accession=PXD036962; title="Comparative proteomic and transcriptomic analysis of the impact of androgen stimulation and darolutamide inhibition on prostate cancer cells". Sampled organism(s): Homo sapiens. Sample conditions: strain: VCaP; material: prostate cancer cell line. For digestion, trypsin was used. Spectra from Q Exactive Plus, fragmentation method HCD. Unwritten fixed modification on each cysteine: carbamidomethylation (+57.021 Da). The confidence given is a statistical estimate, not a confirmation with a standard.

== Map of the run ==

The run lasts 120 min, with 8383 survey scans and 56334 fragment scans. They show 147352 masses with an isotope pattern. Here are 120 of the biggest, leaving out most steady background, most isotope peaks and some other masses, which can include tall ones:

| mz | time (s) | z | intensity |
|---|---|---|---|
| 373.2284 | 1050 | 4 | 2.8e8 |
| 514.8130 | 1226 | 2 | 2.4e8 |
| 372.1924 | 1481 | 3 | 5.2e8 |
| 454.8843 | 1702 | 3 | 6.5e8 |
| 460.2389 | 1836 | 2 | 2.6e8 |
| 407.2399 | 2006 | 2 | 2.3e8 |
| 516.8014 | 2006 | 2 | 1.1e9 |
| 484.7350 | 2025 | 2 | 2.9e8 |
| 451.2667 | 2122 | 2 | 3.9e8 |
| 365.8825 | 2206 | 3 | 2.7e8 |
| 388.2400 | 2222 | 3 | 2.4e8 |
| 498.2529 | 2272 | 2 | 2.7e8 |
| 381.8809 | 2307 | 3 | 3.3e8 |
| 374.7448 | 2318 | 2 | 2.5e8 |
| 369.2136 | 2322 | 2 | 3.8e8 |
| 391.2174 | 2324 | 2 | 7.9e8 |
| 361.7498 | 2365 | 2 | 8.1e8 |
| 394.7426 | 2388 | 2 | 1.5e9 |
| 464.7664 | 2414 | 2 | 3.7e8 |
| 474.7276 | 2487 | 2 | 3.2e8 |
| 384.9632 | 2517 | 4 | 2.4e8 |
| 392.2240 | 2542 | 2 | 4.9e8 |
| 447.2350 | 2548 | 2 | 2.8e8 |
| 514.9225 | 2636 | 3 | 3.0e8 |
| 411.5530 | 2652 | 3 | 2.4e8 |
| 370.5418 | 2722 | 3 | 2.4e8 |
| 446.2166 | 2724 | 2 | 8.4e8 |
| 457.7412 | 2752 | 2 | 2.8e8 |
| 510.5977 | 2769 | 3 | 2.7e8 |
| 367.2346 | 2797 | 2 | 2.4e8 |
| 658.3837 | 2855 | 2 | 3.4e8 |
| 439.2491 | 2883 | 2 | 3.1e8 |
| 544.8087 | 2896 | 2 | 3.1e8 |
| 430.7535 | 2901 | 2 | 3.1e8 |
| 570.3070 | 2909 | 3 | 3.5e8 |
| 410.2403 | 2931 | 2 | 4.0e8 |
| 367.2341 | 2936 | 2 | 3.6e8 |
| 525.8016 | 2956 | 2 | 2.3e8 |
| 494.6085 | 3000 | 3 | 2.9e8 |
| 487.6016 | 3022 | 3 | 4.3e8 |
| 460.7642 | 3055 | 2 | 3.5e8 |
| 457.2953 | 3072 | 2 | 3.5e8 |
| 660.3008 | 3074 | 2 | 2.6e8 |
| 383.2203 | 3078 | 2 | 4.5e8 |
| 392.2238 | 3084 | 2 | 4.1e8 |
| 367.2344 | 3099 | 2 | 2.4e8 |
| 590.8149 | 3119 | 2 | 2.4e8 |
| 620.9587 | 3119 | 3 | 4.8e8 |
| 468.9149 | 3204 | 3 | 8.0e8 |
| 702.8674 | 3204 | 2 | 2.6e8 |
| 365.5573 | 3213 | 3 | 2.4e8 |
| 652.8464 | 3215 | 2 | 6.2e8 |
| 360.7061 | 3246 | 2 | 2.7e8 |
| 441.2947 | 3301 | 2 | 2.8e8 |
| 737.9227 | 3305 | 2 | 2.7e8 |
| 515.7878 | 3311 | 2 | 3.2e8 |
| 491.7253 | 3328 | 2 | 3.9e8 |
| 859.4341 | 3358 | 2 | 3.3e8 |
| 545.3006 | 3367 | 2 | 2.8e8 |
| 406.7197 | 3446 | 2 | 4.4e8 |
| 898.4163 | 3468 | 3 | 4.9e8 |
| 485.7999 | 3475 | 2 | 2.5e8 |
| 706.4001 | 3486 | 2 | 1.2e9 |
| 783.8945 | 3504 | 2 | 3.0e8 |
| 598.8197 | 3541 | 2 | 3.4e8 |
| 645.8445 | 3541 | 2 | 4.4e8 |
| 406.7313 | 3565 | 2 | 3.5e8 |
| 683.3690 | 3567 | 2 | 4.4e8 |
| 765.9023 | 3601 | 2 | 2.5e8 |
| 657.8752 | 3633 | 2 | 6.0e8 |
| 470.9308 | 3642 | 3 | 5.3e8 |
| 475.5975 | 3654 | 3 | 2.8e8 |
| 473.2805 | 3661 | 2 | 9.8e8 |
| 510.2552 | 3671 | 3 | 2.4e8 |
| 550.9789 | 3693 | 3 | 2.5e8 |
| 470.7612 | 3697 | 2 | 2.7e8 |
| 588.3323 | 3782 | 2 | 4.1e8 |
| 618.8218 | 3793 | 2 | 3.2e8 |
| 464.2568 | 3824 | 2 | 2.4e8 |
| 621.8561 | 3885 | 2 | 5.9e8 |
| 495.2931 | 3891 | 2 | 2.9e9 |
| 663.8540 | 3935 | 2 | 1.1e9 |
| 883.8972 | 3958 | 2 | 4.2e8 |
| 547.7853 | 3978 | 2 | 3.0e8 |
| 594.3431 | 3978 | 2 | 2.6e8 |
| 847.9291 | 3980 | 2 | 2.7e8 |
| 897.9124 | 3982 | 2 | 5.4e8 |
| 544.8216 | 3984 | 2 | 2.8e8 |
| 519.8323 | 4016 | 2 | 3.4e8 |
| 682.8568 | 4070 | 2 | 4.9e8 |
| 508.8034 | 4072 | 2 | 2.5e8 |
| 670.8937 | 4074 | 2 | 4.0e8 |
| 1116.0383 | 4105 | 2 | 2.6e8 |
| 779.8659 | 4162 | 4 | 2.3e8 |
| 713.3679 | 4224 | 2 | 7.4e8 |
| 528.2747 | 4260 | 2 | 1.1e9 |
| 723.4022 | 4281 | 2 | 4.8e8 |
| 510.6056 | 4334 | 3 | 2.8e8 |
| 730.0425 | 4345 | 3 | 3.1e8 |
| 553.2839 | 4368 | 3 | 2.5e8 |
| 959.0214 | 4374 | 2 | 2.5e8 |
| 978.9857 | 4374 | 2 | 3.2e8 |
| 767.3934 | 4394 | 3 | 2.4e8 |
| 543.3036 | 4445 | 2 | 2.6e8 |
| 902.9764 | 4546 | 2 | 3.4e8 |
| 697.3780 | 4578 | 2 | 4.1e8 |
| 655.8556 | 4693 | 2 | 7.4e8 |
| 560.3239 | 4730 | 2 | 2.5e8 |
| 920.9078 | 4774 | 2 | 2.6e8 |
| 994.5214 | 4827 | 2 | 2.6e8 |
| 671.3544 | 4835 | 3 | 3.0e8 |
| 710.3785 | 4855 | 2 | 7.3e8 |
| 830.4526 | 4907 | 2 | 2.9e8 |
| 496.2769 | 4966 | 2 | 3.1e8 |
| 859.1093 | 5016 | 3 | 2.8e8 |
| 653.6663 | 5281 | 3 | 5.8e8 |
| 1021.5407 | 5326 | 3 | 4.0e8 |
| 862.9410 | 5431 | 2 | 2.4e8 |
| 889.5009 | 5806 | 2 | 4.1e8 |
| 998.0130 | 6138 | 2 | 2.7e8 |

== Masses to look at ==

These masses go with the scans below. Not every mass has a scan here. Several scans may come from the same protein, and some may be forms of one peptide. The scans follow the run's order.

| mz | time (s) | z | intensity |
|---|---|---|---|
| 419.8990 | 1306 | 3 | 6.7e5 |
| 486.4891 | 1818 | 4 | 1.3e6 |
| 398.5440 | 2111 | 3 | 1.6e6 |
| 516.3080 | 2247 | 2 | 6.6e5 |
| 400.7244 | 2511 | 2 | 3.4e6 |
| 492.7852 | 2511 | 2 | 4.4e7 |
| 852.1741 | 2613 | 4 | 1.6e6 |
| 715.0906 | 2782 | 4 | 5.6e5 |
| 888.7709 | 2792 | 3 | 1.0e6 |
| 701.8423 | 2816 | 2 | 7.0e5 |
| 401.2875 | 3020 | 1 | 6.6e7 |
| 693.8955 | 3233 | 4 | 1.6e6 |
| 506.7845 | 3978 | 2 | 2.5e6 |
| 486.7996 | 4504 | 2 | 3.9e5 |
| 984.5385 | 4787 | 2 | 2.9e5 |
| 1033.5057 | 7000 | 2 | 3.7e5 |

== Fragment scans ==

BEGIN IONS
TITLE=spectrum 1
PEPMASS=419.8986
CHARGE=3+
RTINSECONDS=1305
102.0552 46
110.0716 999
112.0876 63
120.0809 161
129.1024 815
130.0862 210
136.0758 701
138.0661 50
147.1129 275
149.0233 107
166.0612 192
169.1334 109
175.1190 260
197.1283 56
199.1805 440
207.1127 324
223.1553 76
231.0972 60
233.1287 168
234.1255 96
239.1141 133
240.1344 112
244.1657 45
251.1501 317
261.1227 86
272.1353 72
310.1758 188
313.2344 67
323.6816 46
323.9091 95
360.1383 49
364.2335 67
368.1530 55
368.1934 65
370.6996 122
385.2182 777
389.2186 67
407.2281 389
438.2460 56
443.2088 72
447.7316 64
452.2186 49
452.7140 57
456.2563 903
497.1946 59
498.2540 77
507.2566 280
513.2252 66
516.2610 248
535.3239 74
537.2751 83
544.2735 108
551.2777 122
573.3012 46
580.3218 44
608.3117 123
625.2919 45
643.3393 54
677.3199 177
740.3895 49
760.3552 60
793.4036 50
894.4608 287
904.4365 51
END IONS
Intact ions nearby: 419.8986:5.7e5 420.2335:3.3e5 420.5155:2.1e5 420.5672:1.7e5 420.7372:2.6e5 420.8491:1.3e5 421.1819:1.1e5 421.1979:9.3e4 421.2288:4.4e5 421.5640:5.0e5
Peak assignments: 147.1129 y1 +K | 310.1758 y2 +Y | 407.2281 y3 +P | 535.3239 y4 +K | 793.4036 y6 +EE | 894.4608 y7 +T | 447.7316 y7++ | 516.2610 y8++ +H | 364.2335 b3 +IIH | 129.1024 y1-H2O | 130.0862 y1-NH3 | 389.2186 y3-H2O | 323.6816 y5-H2O++ | 507.2566 y8-H2O++ | 199.1805 a2 | 360.1383 internal-TEE | 368.1530 internal-HTE | 102.0552 immonium E | 110.0716 immonium H | 136.0758 immonium Y
Candidate sequences:
1. IIHTEEKPYK, 99%
Source protein: Isoform 2 of Zinc finger protein 493 (ZNF493, Q6ZR52-2) (or a close relative)

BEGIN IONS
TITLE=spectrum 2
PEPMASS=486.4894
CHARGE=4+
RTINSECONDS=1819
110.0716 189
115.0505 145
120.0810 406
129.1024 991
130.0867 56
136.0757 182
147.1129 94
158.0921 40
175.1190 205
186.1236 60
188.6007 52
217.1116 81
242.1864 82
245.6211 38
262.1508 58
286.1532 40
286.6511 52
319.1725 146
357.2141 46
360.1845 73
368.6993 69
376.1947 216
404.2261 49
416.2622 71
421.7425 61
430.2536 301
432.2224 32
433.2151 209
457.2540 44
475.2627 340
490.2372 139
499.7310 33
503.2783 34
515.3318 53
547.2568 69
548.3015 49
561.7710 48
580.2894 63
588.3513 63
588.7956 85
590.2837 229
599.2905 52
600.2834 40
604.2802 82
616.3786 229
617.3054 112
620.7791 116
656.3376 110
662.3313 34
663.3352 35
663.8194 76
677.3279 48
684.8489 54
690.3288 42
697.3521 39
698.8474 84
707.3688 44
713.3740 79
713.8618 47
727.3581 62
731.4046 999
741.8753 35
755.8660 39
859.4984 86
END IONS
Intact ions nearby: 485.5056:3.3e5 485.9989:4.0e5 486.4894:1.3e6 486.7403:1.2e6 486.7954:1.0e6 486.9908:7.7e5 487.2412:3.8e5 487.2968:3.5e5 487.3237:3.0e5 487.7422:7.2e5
Peak assignments: 175.1190 y1 +R | 262.1508 y2 +S | 319.1725 y3 +G | 376.1947 y4 +G | 188.6007 y4++ | 433.2151 y5 +G | 217.1116 y5++ | 490.2372 y6 +G | 245.6211 y6++ | 547.2568 y7 +G | 604.2802 b5 | 755.8660 b16++ | 158.0921 y1-NH3 | 690.3288 b14-NH3++
Candidate sequences:
1. RAEPQGREAPGPAGGGGGGSR, carrying a sodium ion in place of a proton (+21.982 Da) at an undetermined site, 40%
2. other, 60%
Source protein: Telomerase RNA component interacting RNase (TRIR, Q9BQ61), if the peptide is right

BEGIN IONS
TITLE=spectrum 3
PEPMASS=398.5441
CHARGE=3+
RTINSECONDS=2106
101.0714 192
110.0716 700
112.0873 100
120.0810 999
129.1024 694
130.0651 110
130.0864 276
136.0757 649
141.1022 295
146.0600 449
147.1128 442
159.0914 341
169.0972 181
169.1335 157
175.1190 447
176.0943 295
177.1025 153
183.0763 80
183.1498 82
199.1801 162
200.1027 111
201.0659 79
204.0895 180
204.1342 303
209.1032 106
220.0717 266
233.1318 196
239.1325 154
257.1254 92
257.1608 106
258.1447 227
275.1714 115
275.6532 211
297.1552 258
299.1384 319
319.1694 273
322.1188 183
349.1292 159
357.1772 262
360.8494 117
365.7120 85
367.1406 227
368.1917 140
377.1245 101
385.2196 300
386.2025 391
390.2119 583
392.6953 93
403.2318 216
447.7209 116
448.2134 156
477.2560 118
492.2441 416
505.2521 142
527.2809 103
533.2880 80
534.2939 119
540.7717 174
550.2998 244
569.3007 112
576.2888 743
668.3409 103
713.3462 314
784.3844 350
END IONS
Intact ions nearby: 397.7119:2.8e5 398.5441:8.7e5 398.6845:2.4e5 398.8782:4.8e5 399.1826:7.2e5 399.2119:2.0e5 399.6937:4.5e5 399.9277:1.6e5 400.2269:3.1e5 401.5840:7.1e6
Peak assignments: 175.1190 y1 +R | 319.1694 y3 +SG | 390.2119 y4 +A | 576.2888 y5 +W | 713.3462 y6 +H | 357.1772 y6++ | 784.3844 y7 +A | 392.6953 y7++ | 492.2441 y9++ +AQ | 540.7717 y10++ +P | 360.8494 y10+++ | 447.7209 y8-H2O++ | 448.2134 y8-NH3++ | 183.1498 a2 | 297.1552 internal-PAQ | 368.1917 internal-PAQA | 505.2521 internal-PAQAH | 101.0714 immonium Q | 110.0716 immonium H | 112.0873 immonium R-NH3 | 159.0914 immonium W
Candidate sequences:
1. LPAQAHWASGR, 99%
Source protein: Arf-GAP with SH3 domain, ANK repeat and PH domain-containing protein 3 (ASAP3, Q8TDY4)

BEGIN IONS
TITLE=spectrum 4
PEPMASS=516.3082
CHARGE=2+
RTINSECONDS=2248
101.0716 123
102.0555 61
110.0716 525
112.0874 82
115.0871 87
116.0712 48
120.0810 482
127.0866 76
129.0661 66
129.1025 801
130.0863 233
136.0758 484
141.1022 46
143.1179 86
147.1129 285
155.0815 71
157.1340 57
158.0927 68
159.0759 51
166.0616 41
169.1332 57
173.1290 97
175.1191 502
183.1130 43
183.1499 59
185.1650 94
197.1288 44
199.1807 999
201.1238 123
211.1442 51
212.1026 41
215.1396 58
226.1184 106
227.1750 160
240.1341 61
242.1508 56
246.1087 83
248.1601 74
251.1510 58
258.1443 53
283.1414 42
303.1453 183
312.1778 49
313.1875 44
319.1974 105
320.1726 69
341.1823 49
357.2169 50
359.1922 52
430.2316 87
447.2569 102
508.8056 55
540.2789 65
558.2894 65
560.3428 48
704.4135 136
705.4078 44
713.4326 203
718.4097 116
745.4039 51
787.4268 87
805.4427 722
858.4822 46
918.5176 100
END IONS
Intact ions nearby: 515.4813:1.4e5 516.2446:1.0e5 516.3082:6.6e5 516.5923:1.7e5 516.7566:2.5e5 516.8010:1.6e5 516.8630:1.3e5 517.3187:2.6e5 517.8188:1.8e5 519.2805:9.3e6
Peak assignments: 147.1129 y1 +K | 248.1601 y2 +T | 319.1974 y3 +A | 447.2569 y4 +Q | 560.3428 y5 +L | 718.4097 y7 +GT | 805.4427 y8 +S | 918.5176 y9 +I | 227.1750 b2 +II | 129.1025 y1-H2O | 130.0863 y1-NH3 | 430.2316 y4-NH3 | 787.4268 y8-H2O | 199.1807 a2 | 240.1341 internal-ISG-H2O | 246.1087 internal-SGT | 258.1443 internal-ISG | 313.1875 internal-LQA | 359.1922 internal-ISGT | 101.0716 immonium Q
Candidate sequences:
1. IISGTLQATK, 99%
Source protein: PH and SEC7 domain-containing protein 3 (PSD3, Q9NYI0)

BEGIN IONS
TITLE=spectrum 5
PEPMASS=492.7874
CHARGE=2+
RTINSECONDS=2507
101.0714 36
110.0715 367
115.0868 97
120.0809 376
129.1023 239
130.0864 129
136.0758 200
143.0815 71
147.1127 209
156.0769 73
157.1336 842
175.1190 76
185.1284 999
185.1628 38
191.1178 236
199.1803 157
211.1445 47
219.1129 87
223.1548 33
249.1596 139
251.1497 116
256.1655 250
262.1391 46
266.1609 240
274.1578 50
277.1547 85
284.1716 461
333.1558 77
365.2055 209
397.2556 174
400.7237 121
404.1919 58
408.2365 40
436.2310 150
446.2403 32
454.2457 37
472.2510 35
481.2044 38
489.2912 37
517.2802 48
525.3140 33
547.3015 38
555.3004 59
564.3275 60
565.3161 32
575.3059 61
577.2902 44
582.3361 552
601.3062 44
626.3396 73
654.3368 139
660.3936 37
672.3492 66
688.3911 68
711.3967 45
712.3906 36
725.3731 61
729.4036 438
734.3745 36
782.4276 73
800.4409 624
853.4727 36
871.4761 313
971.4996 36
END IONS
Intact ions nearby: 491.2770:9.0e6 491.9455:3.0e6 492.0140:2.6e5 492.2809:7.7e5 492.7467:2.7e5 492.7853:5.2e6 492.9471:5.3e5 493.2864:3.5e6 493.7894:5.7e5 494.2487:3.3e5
Peak assignments: 147.1127 y1 +K | 284.1716 y2 +H | 397.2556 y3 +L | 525.3140 y4 +Q | 582.3361 y5 +G | 729.4036 y6 +F | 365.2055 y6++ | 800.4409 y7 +A | 400.7237 y7++ | 871.4761 y8 +A | 185.1284 b2 +LA | 256.1655 b3 +A | 129.1023 y1-H2O | 130.0864 y1-NH3 | 266.1609 y2-H2O | 157.1336 a2 | 115.0868 internal-AA-CO | 143.0815 internal-AA | 191.1178 internal-AF-CO | 219.1129 internal-AF | 223.1548 internal-LH-CO | 251.1497 internal-LH | 333.1558 internal-FGQ | 404.1919 internal-AFGQ | 436.2310 internal-GQLH | 446.2403 internal-FGQL | 101.0714 immonium Q | 110.0715 immonium H | 120.0809 immonium F
Candidate sequences:
1. LAAFGQLHK, 99%
Source protein: Interleukin enhancer-binding factor 3 (ILF3, Q12906)

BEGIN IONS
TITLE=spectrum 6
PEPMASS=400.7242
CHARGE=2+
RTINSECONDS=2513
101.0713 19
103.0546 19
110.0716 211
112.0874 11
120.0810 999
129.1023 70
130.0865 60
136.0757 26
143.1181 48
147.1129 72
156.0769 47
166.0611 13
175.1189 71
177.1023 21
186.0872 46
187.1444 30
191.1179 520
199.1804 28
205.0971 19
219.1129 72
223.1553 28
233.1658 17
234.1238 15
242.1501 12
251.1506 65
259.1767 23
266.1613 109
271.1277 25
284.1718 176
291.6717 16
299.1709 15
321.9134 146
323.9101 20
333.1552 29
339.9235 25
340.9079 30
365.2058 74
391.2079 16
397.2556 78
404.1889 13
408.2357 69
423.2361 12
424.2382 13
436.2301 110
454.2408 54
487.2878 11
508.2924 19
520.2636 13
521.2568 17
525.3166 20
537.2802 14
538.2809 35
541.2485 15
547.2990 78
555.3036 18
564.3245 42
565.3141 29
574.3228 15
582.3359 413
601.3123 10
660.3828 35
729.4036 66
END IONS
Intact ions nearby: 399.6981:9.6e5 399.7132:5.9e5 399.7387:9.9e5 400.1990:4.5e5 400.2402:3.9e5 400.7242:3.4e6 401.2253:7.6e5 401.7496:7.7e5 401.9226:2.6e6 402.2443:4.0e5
Against scan 5, this peptide measures about 184.13 Da lighter. The two peak together, so the shorter may have broken off the longer in the ion source. The peaks in common include that scan's y1, y2, y3, y4, y5, y6 and y6++.
Peak assignments: 147.1129 y1 +K | 284.1718 y2 +H | 397.2556 y3 +L | 525.3166 y4 +Q | 582.3359 y5 +G | 291.6717 y5++ | 729.4036 y6 +F | 365.2058 y6++ | 219.1129 b2 +AF | 404.1889 b4 +GQ | 129.1023 y1-H2O | 130.0865 y1-NH3 | 266.1613 y2-H2O | 508.2924 y4-NH3 | 565.3141 y5-NH3 | 191.1179 a2 | 177.1023 internal-FG-CO | 186.0872 internal-GQ | 205.0971 internal-FG | 223.1553 internal-LH-CO | 242.1501 internal-QL | 251.1506 internal-LH | 299.1709 internal-GQL | 333.1552 internal-FGQ | 436.2301 internal-GQLH | 101.0713 immonium Q | 110.0716 immonium H | 120.0810 immonium F
Candidate sequences:
1. AFGQLHK, 99%
Source protein: Interleukin enhancer-binding factor 3 (ILF3, Q12906)

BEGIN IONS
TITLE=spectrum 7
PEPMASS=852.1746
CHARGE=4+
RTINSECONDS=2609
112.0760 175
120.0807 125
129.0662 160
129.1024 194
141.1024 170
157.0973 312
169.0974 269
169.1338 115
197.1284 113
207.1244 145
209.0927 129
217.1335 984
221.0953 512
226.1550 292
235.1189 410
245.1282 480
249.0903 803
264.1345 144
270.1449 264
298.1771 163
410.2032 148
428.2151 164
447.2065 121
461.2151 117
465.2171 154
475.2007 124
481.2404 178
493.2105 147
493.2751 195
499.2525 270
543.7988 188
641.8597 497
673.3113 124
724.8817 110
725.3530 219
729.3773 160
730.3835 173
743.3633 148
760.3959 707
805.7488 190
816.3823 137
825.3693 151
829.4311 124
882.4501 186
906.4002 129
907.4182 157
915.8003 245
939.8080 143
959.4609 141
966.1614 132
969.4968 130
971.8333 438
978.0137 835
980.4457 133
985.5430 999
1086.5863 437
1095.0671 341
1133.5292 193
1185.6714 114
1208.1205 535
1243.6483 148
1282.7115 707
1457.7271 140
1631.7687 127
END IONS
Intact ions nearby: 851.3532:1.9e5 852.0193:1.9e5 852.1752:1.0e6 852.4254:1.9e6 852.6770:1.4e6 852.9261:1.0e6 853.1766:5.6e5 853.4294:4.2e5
Peak assignments: 760.3959 y7 | 985.5430 y9 +PK | 493.2751 y9++ | 1086.5863 y10 +T | 543.7988 y10++ | 1185.6714 y11 +V | 1282.7115 y12 +P | 641.8597 y12++ | 978.0137 y19++ | 1095.0671 y21++ +PH | 730.3835 y21+++ | 1208.1205 y23++ +PE | 805.7488 y23+++ | 1243.6483 y24++ +A | 829.4311 y24+++ | 915.8003 y27+++ +TSA | 971.8333 y29+++ +PA | 249.0903 b2 +M(+15.99)T | 493.2105 b4 +PF | 743.3633 y7-NH3 | 969.4968 y19-NH3++ | 475.2007 b4-H2O | 221.0953 a2 | 465.2171 a4 | 141.1024 internal-PA-CO | 169.0974 internal-PA | 169.1338 internal-PV-CO | 197.1284 internal-PV | 207.1244 internal-PH-CO | 217.1335 internal-PF-CO | 226.1550 internal-PK | 235.1189 internal-PH | 245.1282 internal-PF | 270.1449 internal-PAT | 298.1771 internal-PVT | 428.2151 internal-PATSA | 461.2151 internal-PEPH | 499.2525 internal-PATSAA | 120.0807 immonium F
Candidate sequences:
1. M(+15.99)TPFPATSAAPEPHPSTSTAQPVTPKPTSQATR, 90%
Source protein: Mediator of DNA damage checkpoint protein 1 (MDC1, Q14676)

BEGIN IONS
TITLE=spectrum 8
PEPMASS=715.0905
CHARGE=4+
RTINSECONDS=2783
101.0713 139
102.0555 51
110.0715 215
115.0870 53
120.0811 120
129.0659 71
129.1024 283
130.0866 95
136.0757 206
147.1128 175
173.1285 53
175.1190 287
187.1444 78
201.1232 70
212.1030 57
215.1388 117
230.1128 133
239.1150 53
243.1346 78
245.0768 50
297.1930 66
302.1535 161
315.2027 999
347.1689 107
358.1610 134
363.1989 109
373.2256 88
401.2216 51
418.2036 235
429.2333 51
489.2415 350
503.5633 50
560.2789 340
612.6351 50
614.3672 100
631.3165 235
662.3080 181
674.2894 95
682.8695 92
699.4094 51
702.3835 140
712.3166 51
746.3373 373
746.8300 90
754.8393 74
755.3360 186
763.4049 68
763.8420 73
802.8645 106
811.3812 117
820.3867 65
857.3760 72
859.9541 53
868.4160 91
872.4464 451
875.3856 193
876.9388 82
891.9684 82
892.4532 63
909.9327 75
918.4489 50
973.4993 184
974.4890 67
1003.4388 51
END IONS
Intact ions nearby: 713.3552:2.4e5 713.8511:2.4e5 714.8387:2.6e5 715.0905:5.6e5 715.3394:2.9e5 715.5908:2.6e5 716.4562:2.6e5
Peak assignments: 175.1190 y1 +R | 347.1689 y3 +GD | 418.2036 y4 +A | 489.2415 y5 +A | 560.2789 y6 +A | 631.3165 y7 +A | 746.3373 y8 +D | 875.3856 y9 +E | 1003.4388 y10 +Q | 763.8420 b13++ | 820.3867 b14++ +L | 857.3760 y9-H2O | 239.1150 b2-H2O | 754.8393 b13-H2O++ | 755.3360 b13-NH3++ | 811.3812 b14-H2O++ | 868.4160 b15-NH3++ | 918.4489 b16-H2O++ | 101.0713 a1 | 102.0555 immonium E | 110.0715 immonium H | 120.0811 immonium F
Candidate sequences:
1. QQM(+15.99)LHAQTFHSNSLLTQEDAAAAGDR with an M+1 precursor, 90%
Source protein: CDP-diacylglycerol--glycerol-3-phosphate 3-phosphatidyltransferase, mitochondrial (PGS1, Q32NB8)

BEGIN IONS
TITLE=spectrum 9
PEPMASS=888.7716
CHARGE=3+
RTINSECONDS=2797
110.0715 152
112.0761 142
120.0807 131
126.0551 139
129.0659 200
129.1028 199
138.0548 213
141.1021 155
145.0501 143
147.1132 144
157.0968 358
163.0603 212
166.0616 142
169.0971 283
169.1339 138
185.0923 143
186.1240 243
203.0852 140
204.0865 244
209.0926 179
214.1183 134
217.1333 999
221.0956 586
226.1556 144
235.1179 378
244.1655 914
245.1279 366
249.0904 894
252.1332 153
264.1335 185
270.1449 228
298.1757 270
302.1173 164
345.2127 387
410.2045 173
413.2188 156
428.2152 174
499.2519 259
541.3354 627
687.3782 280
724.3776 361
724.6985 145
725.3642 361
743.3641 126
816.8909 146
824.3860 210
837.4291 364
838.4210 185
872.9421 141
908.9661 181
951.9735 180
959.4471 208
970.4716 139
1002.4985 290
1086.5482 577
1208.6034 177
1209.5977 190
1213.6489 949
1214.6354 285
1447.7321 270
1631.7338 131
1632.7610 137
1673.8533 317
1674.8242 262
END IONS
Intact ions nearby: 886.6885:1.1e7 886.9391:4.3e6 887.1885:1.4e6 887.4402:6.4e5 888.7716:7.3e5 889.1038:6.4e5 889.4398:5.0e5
Against scan 7, this peptide measures about 741.38 Da lighter. Recurring here: that scan's b2. Shifted by that mass, divided by the ion's charge: that scan's y9 to 244.1655 (y2 here), y10 to 345.2127 (y3 here), y12 to 541.3354 (y5 here), y21++ to 724.3776 (y14++ here), y23++ to 837.4291 (y16++ here).
Peak assignments: 147.1132 y1 +K | 244.1655 y2 +P | 345.2127 y3 +T | 541.3354 y5 +PV | 1213.6489 y12 | 1447.7321 y14 +PH | 724.3776 y14++ | 1673.8533 y16 +PE | 837.4291 y16++ | 872.9421 y17++ +A | 951.9735 y19++ +SA | 1002.4985 y20++ +T | 1086.5482 y22++ +PA | 1208.6034 y24++ +PF | 249.0904 b2 +M(+15.99)T | 129.1028 y1-H2O | 226.1556 y2-H2O | 185.0923 b2-CH4SO | 221.0956 a2 | 141.1021 internal-PA-CO | 169.0971 internal-PA | 217.1333 internal-PF-CO | 235.1179 internal-PH | 245.1279 internal-PF | 252.1332 internal-PAT-H2O | 270.1449 internal-PAT | 298.1757 internal-PVT | 413.2188 internal-PFPA | 428.2152 internal-PATSA | 499.2519 internal-PATSAA | 110.0715 immonium H | 120.0807 immonium F
Candidate sequences:
1. M(+15.99)TPFPATSAAPEPHPSTSTAQPVTPK, 90%
Source protein: Mediator of DNA damage checkpoint protein 1 (MDC1, Q14676)

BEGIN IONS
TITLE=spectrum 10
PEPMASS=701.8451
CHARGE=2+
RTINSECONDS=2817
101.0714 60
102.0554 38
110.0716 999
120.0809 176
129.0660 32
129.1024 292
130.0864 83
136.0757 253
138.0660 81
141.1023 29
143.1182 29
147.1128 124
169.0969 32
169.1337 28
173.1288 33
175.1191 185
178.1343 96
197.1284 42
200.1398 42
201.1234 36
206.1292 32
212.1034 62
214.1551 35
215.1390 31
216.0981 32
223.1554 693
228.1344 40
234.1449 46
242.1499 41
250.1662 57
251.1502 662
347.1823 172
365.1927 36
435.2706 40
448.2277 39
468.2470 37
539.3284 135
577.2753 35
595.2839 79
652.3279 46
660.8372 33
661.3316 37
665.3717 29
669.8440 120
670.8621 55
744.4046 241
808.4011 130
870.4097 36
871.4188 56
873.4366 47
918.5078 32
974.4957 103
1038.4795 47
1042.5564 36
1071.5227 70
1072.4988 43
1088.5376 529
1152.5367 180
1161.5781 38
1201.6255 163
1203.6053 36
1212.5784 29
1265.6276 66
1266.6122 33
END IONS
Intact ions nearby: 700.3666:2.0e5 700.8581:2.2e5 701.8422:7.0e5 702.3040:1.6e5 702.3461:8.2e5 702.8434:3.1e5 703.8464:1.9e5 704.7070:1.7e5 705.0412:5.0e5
Peak assignments: 175.1191 y1 +R | 435.2706 y3 +IF | 808.4011 y6 +PM(+15.99)E | 1152.5367 y9 +NTE | 1265.6276 y10 +L | 251.1502 b2 +HL | 365.1927 b3 +N | 595.2839 b5 +TE | 744.4046 y6-CH4SO | 974.4957 y8-CH4SO | 1088.5376 y9-CH4SO | 1201.6255 y10-CH4SO | 347.1823 b3-H2O | 448.2277 b4-H2O | 577.2753 b5-H2O | 223.1554 a2 | 669.8440 p-CH4SO++ | 200.1398 internal-LN-CO | 216.0981 internal-NT | 228.1344 internal-LN | 102.0554 immonium E | 110.0716 immonium H | 120.0809 immonium F
Candidate sequences:
1. HLNTEPM(+15.99)EIFR, 99%
Source protein: Signal transducer and activator of transcription 2 (STAT2, P52630)

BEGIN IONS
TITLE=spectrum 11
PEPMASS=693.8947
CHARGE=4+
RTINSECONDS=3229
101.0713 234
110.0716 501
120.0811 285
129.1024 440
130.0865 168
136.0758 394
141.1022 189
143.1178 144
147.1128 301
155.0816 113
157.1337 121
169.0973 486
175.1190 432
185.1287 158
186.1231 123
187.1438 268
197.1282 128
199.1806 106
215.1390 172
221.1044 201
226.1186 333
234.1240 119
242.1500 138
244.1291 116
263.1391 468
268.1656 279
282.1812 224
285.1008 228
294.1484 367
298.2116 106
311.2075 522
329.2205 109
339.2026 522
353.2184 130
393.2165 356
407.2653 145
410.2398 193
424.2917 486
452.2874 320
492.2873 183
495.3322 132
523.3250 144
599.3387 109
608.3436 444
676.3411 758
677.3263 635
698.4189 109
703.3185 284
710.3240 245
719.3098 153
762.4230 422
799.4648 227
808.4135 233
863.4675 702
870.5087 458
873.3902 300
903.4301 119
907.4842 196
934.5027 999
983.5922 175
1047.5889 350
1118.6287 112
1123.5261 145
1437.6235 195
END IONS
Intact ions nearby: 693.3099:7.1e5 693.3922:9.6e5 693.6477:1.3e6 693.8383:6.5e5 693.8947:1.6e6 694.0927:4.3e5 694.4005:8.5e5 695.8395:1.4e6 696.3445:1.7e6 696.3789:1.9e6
Peak assignments: no assignments
Candidate sequences: no peptide assigned

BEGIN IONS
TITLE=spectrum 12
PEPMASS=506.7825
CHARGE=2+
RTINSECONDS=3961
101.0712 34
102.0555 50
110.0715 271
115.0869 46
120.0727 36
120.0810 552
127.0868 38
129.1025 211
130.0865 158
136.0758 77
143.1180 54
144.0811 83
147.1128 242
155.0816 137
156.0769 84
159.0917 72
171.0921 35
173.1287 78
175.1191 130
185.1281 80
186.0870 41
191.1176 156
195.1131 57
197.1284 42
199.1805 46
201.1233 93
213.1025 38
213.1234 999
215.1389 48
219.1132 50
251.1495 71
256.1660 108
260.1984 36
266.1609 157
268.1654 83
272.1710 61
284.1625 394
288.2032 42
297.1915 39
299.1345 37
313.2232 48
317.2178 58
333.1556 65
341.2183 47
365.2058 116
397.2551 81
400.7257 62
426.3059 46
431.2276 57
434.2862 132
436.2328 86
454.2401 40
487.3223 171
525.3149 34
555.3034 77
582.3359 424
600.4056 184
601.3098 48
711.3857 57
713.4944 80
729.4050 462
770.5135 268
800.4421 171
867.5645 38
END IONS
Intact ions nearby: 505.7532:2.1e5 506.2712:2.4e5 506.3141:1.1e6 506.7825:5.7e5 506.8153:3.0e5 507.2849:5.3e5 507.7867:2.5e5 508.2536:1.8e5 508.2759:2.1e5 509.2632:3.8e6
Compared with scan 5, the neutral mass is about 27.99 Da heavier. The peaks in common include that scan's y1, y3, y4, y5, y6++, y7 and y7++. Moved by the same mass: scan 5's b2 to 213.1234, b3 to 284.1625.
Peak assignments: 147.1128 y1 +K | 397.2551 y3 +LH | 525.3149 y4 +Q | 582.3359 y5 +G | 365.2058 y6++ +F | 800.4421 y7 +A | 400.7257 y7++ | 213.1234 b2 +(+27.99)-LA | 284.1625 b3 +A | 431.2276 b4 +F | 129.1025 y1-H2O | 130.0865 y1-NH3 | 266.1609 y2-H2O | 195.1131 b2-H2O | 711.3857 b7-H2O | 185.1281 a2 | 256.1660 a3 | 186.0870 internal-GQ | 191.1176 internal-AF-CO | 219.1132 internal-AF | 251.1495 internal-LH | 333.1556 internal-FGQ | 436.2328 internal-GQLH | 101.0712 immonium Q | 110.0715 immonium H | 120.0810 immonium F
Candidate sequences:
1. (+27.99)-LAAFGQLHK, 90%
Source protein: Interleukin enhancer-binding factor 3 (ILF3, Q12906)

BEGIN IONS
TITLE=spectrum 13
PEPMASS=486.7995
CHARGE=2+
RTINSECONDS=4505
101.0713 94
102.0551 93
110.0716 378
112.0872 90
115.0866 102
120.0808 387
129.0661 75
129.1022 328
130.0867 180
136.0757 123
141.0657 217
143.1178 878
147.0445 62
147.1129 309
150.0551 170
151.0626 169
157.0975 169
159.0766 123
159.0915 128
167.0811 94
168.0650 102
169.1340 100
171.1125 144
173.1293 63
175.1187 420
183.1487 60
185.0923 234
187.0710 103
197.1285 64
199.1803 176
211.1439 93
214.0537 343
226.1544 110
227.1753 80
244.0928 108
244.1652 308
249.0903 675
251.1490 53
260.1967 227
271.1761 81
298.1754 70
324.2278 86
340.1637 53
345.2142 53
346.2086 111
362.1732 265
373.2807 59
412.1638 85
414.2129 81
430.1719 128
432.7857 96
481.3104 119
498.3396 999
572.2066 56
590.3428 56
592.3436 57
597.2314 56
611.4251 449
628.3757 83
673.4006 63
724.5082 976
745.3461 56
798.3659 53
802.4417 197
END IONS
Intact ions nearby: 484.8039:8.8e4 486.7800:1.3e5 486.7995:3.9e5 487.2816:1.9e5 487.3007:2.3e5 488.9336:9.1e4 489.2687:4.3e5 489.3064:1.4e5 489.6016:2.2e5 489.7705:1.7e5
Peak assignments: 175.1187 y1 +R | 498.3396 y4 +PLL | 611.4251 y5 +L | 724.5082 y6 +L | 249.0903 b2 +TM(+15.99) | 362.1732 b3 +L | 271.1761 y2-NH3 | 481.3104 y4-NH3 | 185.0923 b2-CH4SO | 298.1754 b3-CH4SO | 324.2278 internal-LLP | 112.0872 immonium R-NH3
Candidate sequences:
1. TM(+15.99)LLPLLR, 99%
Source protein: CDP-diacylglycerol--glycerol-3-phosphate 3-phosphatidyltransferase, mitochondrial (PGS1, Q32NB8)

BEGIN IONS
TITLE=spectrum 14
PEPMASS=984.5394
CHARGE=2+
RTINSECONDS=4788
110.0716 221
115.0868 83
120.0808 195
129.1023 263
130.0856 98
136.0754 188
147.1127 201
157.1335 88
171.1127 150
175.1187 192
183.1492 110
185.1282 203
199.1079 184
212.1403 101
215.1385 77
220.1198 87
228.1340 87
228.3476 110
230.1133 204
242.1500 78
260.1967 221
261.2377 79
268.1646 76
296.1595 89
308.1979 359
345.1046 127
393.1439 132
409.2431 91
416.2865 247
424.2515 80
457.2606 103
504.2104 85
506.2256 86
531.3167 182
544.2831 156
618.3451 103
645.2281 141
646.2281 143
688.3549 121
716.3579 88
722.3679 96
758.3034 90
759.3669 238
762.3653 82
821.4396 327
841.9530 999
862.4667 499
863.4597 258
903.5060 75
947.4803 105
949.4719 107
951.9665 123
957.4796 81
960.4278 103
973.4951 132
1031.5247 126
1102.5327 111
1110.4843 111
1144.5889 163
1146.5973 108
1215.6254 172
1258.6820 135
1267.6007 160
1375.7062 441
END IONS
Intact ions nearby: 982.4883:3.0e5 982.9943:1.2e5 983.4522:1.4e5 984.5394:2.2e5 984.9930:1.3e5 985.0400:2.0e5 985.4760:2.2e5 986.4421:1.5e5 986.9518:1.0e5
Peak assignments: 147.1127 y1 +K | 260.1967 y2 +L | 416.2865 y4 +GV | 531.3167 y5 +N(+0.98) | 618.3451 y6 +S | 862.4667 y8 +PF | 1375.7062 y13 | 688.3549 y13++ | 841.9530 y16++ +PPL | 185.1282 b2 +AI | 129.1023 y1-H2O | 130.0856 y1-NH3 | 268.1646 b3-H2O | 157.1335 a2 | 296.1595 internal-TPP | 308.1979 internal-PPL | 409.2431 internal-ITPP | 504.2104 internal-PFSN(+0.98)G | 120.0808 immonium F
Candidate sequences:
1. AITPPLPESTVPFSN(+0.98)GVLK, 99%
Source protein: A-kinase anchor protein 1, mitochondrial (AKAP1, Q92667)

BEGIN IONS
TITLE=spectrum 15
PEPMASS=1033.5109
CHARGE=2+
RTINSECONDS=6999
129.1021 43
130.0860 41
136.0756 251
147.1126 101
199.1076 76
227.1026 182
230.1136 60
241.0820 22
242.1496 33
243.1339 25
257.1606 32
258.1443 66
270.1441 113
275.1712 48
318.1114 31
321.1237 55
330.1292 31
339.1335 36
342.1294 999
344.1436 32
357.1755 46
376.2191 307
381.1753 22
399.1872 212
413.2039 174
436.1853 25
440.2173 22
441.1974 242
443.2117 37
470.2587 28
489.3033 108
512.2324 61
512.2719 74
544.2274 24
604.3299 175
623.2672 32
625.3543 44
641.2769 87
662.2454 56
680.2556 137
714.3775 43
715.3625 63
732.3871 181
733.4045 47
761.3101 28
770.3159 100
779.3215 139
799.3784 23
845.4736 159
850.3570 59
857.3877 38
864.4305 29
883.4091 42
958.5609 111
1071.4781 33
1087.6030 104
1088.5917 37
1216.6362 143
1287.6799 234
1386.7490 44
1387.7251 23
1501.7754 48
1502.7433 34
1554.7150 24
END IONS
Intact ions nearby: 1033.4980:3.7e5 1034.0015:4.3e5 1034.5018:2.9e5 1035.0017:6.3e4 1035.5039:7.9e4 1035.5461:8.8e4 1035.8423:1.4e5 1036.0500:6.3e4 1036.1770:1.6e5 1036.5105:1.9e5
Peak assignments: no assignments
Candidate sequences: unknown

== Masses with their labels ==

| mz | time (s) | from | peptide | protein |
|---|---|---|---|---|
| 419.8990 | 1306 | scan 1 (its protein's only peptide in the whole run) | IIHTEEKPYK | ZNF493 (or a close relative) (rests on one peptide) |
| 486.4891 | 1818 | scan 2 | RAEPQGREAPGPAGGGGGGSR + a sodium ion in place of a proton (+21.982 Da) (site open) (only a guess) | TRIR, if the peptide is right |
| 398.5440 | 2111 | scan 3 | LPAQAHWASGR | ASAP3 |
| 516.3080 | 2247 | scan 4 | IISGTLQATK | PSD3 |
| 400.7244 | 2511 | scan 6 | AFGQLHK | ILF3 |
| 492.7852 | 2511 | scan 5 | LAAFGQLHK | ILF3 |
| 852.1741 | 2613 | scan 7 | M(+15.99)TPFPATSAAPEPHPSTSTAQPVTPKPTSQATR | MDC1 |
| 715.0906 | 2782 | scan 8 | QQM(+15.99)LHAQTFHSNSLLTQEDAAAAGDR with an M+1 precursor | PGS1 |
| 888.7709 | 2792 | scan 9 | M(+15.99)TPFPATSAAPEPHPSTSTAQPVTPK | MDC1 |
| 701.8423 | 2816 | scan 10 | HLNTEPM(+15.99)EIFR | STAT2 |
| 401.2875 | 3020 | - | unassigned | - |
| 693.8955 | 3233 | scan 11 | unassigned | - |
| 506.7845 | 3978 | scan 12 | (+27.99)-LAAFGQLHK | ILF3 |
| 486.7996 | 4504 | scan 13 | TM(+15.99)LLPLLR | PGS1 |
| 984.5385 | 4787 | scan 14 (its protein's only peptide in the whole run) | AITPPLPESTVPFSN(+0.98)GVLK | AKAP1 (rests on one peptide) |
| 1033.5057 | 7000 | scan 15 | unassigned | - |

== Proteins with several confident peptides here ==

- Scans 5, 6 and 12: 2 peptides of Interleukin enhancer-binding factor 3 (ILF3, Q12906). These scans cover residues 324-332 of its 894 residues.
- Scans 7 and 9: 2 peptides of Mediator of DNA damage checkpoint protein 1 (MDC1, Q14676). These scans cover residues 1115-1147 of its 2089 residues.
- Scans 8 and 13: 2 peptides of CDP-diacylglycerol--glycerol-3-phosphate 3-phosphatidyltransferase, mitochondrial (PGS1, Q32NB8). These scans cover residues 177-184 and 318-343 of its 556 residues.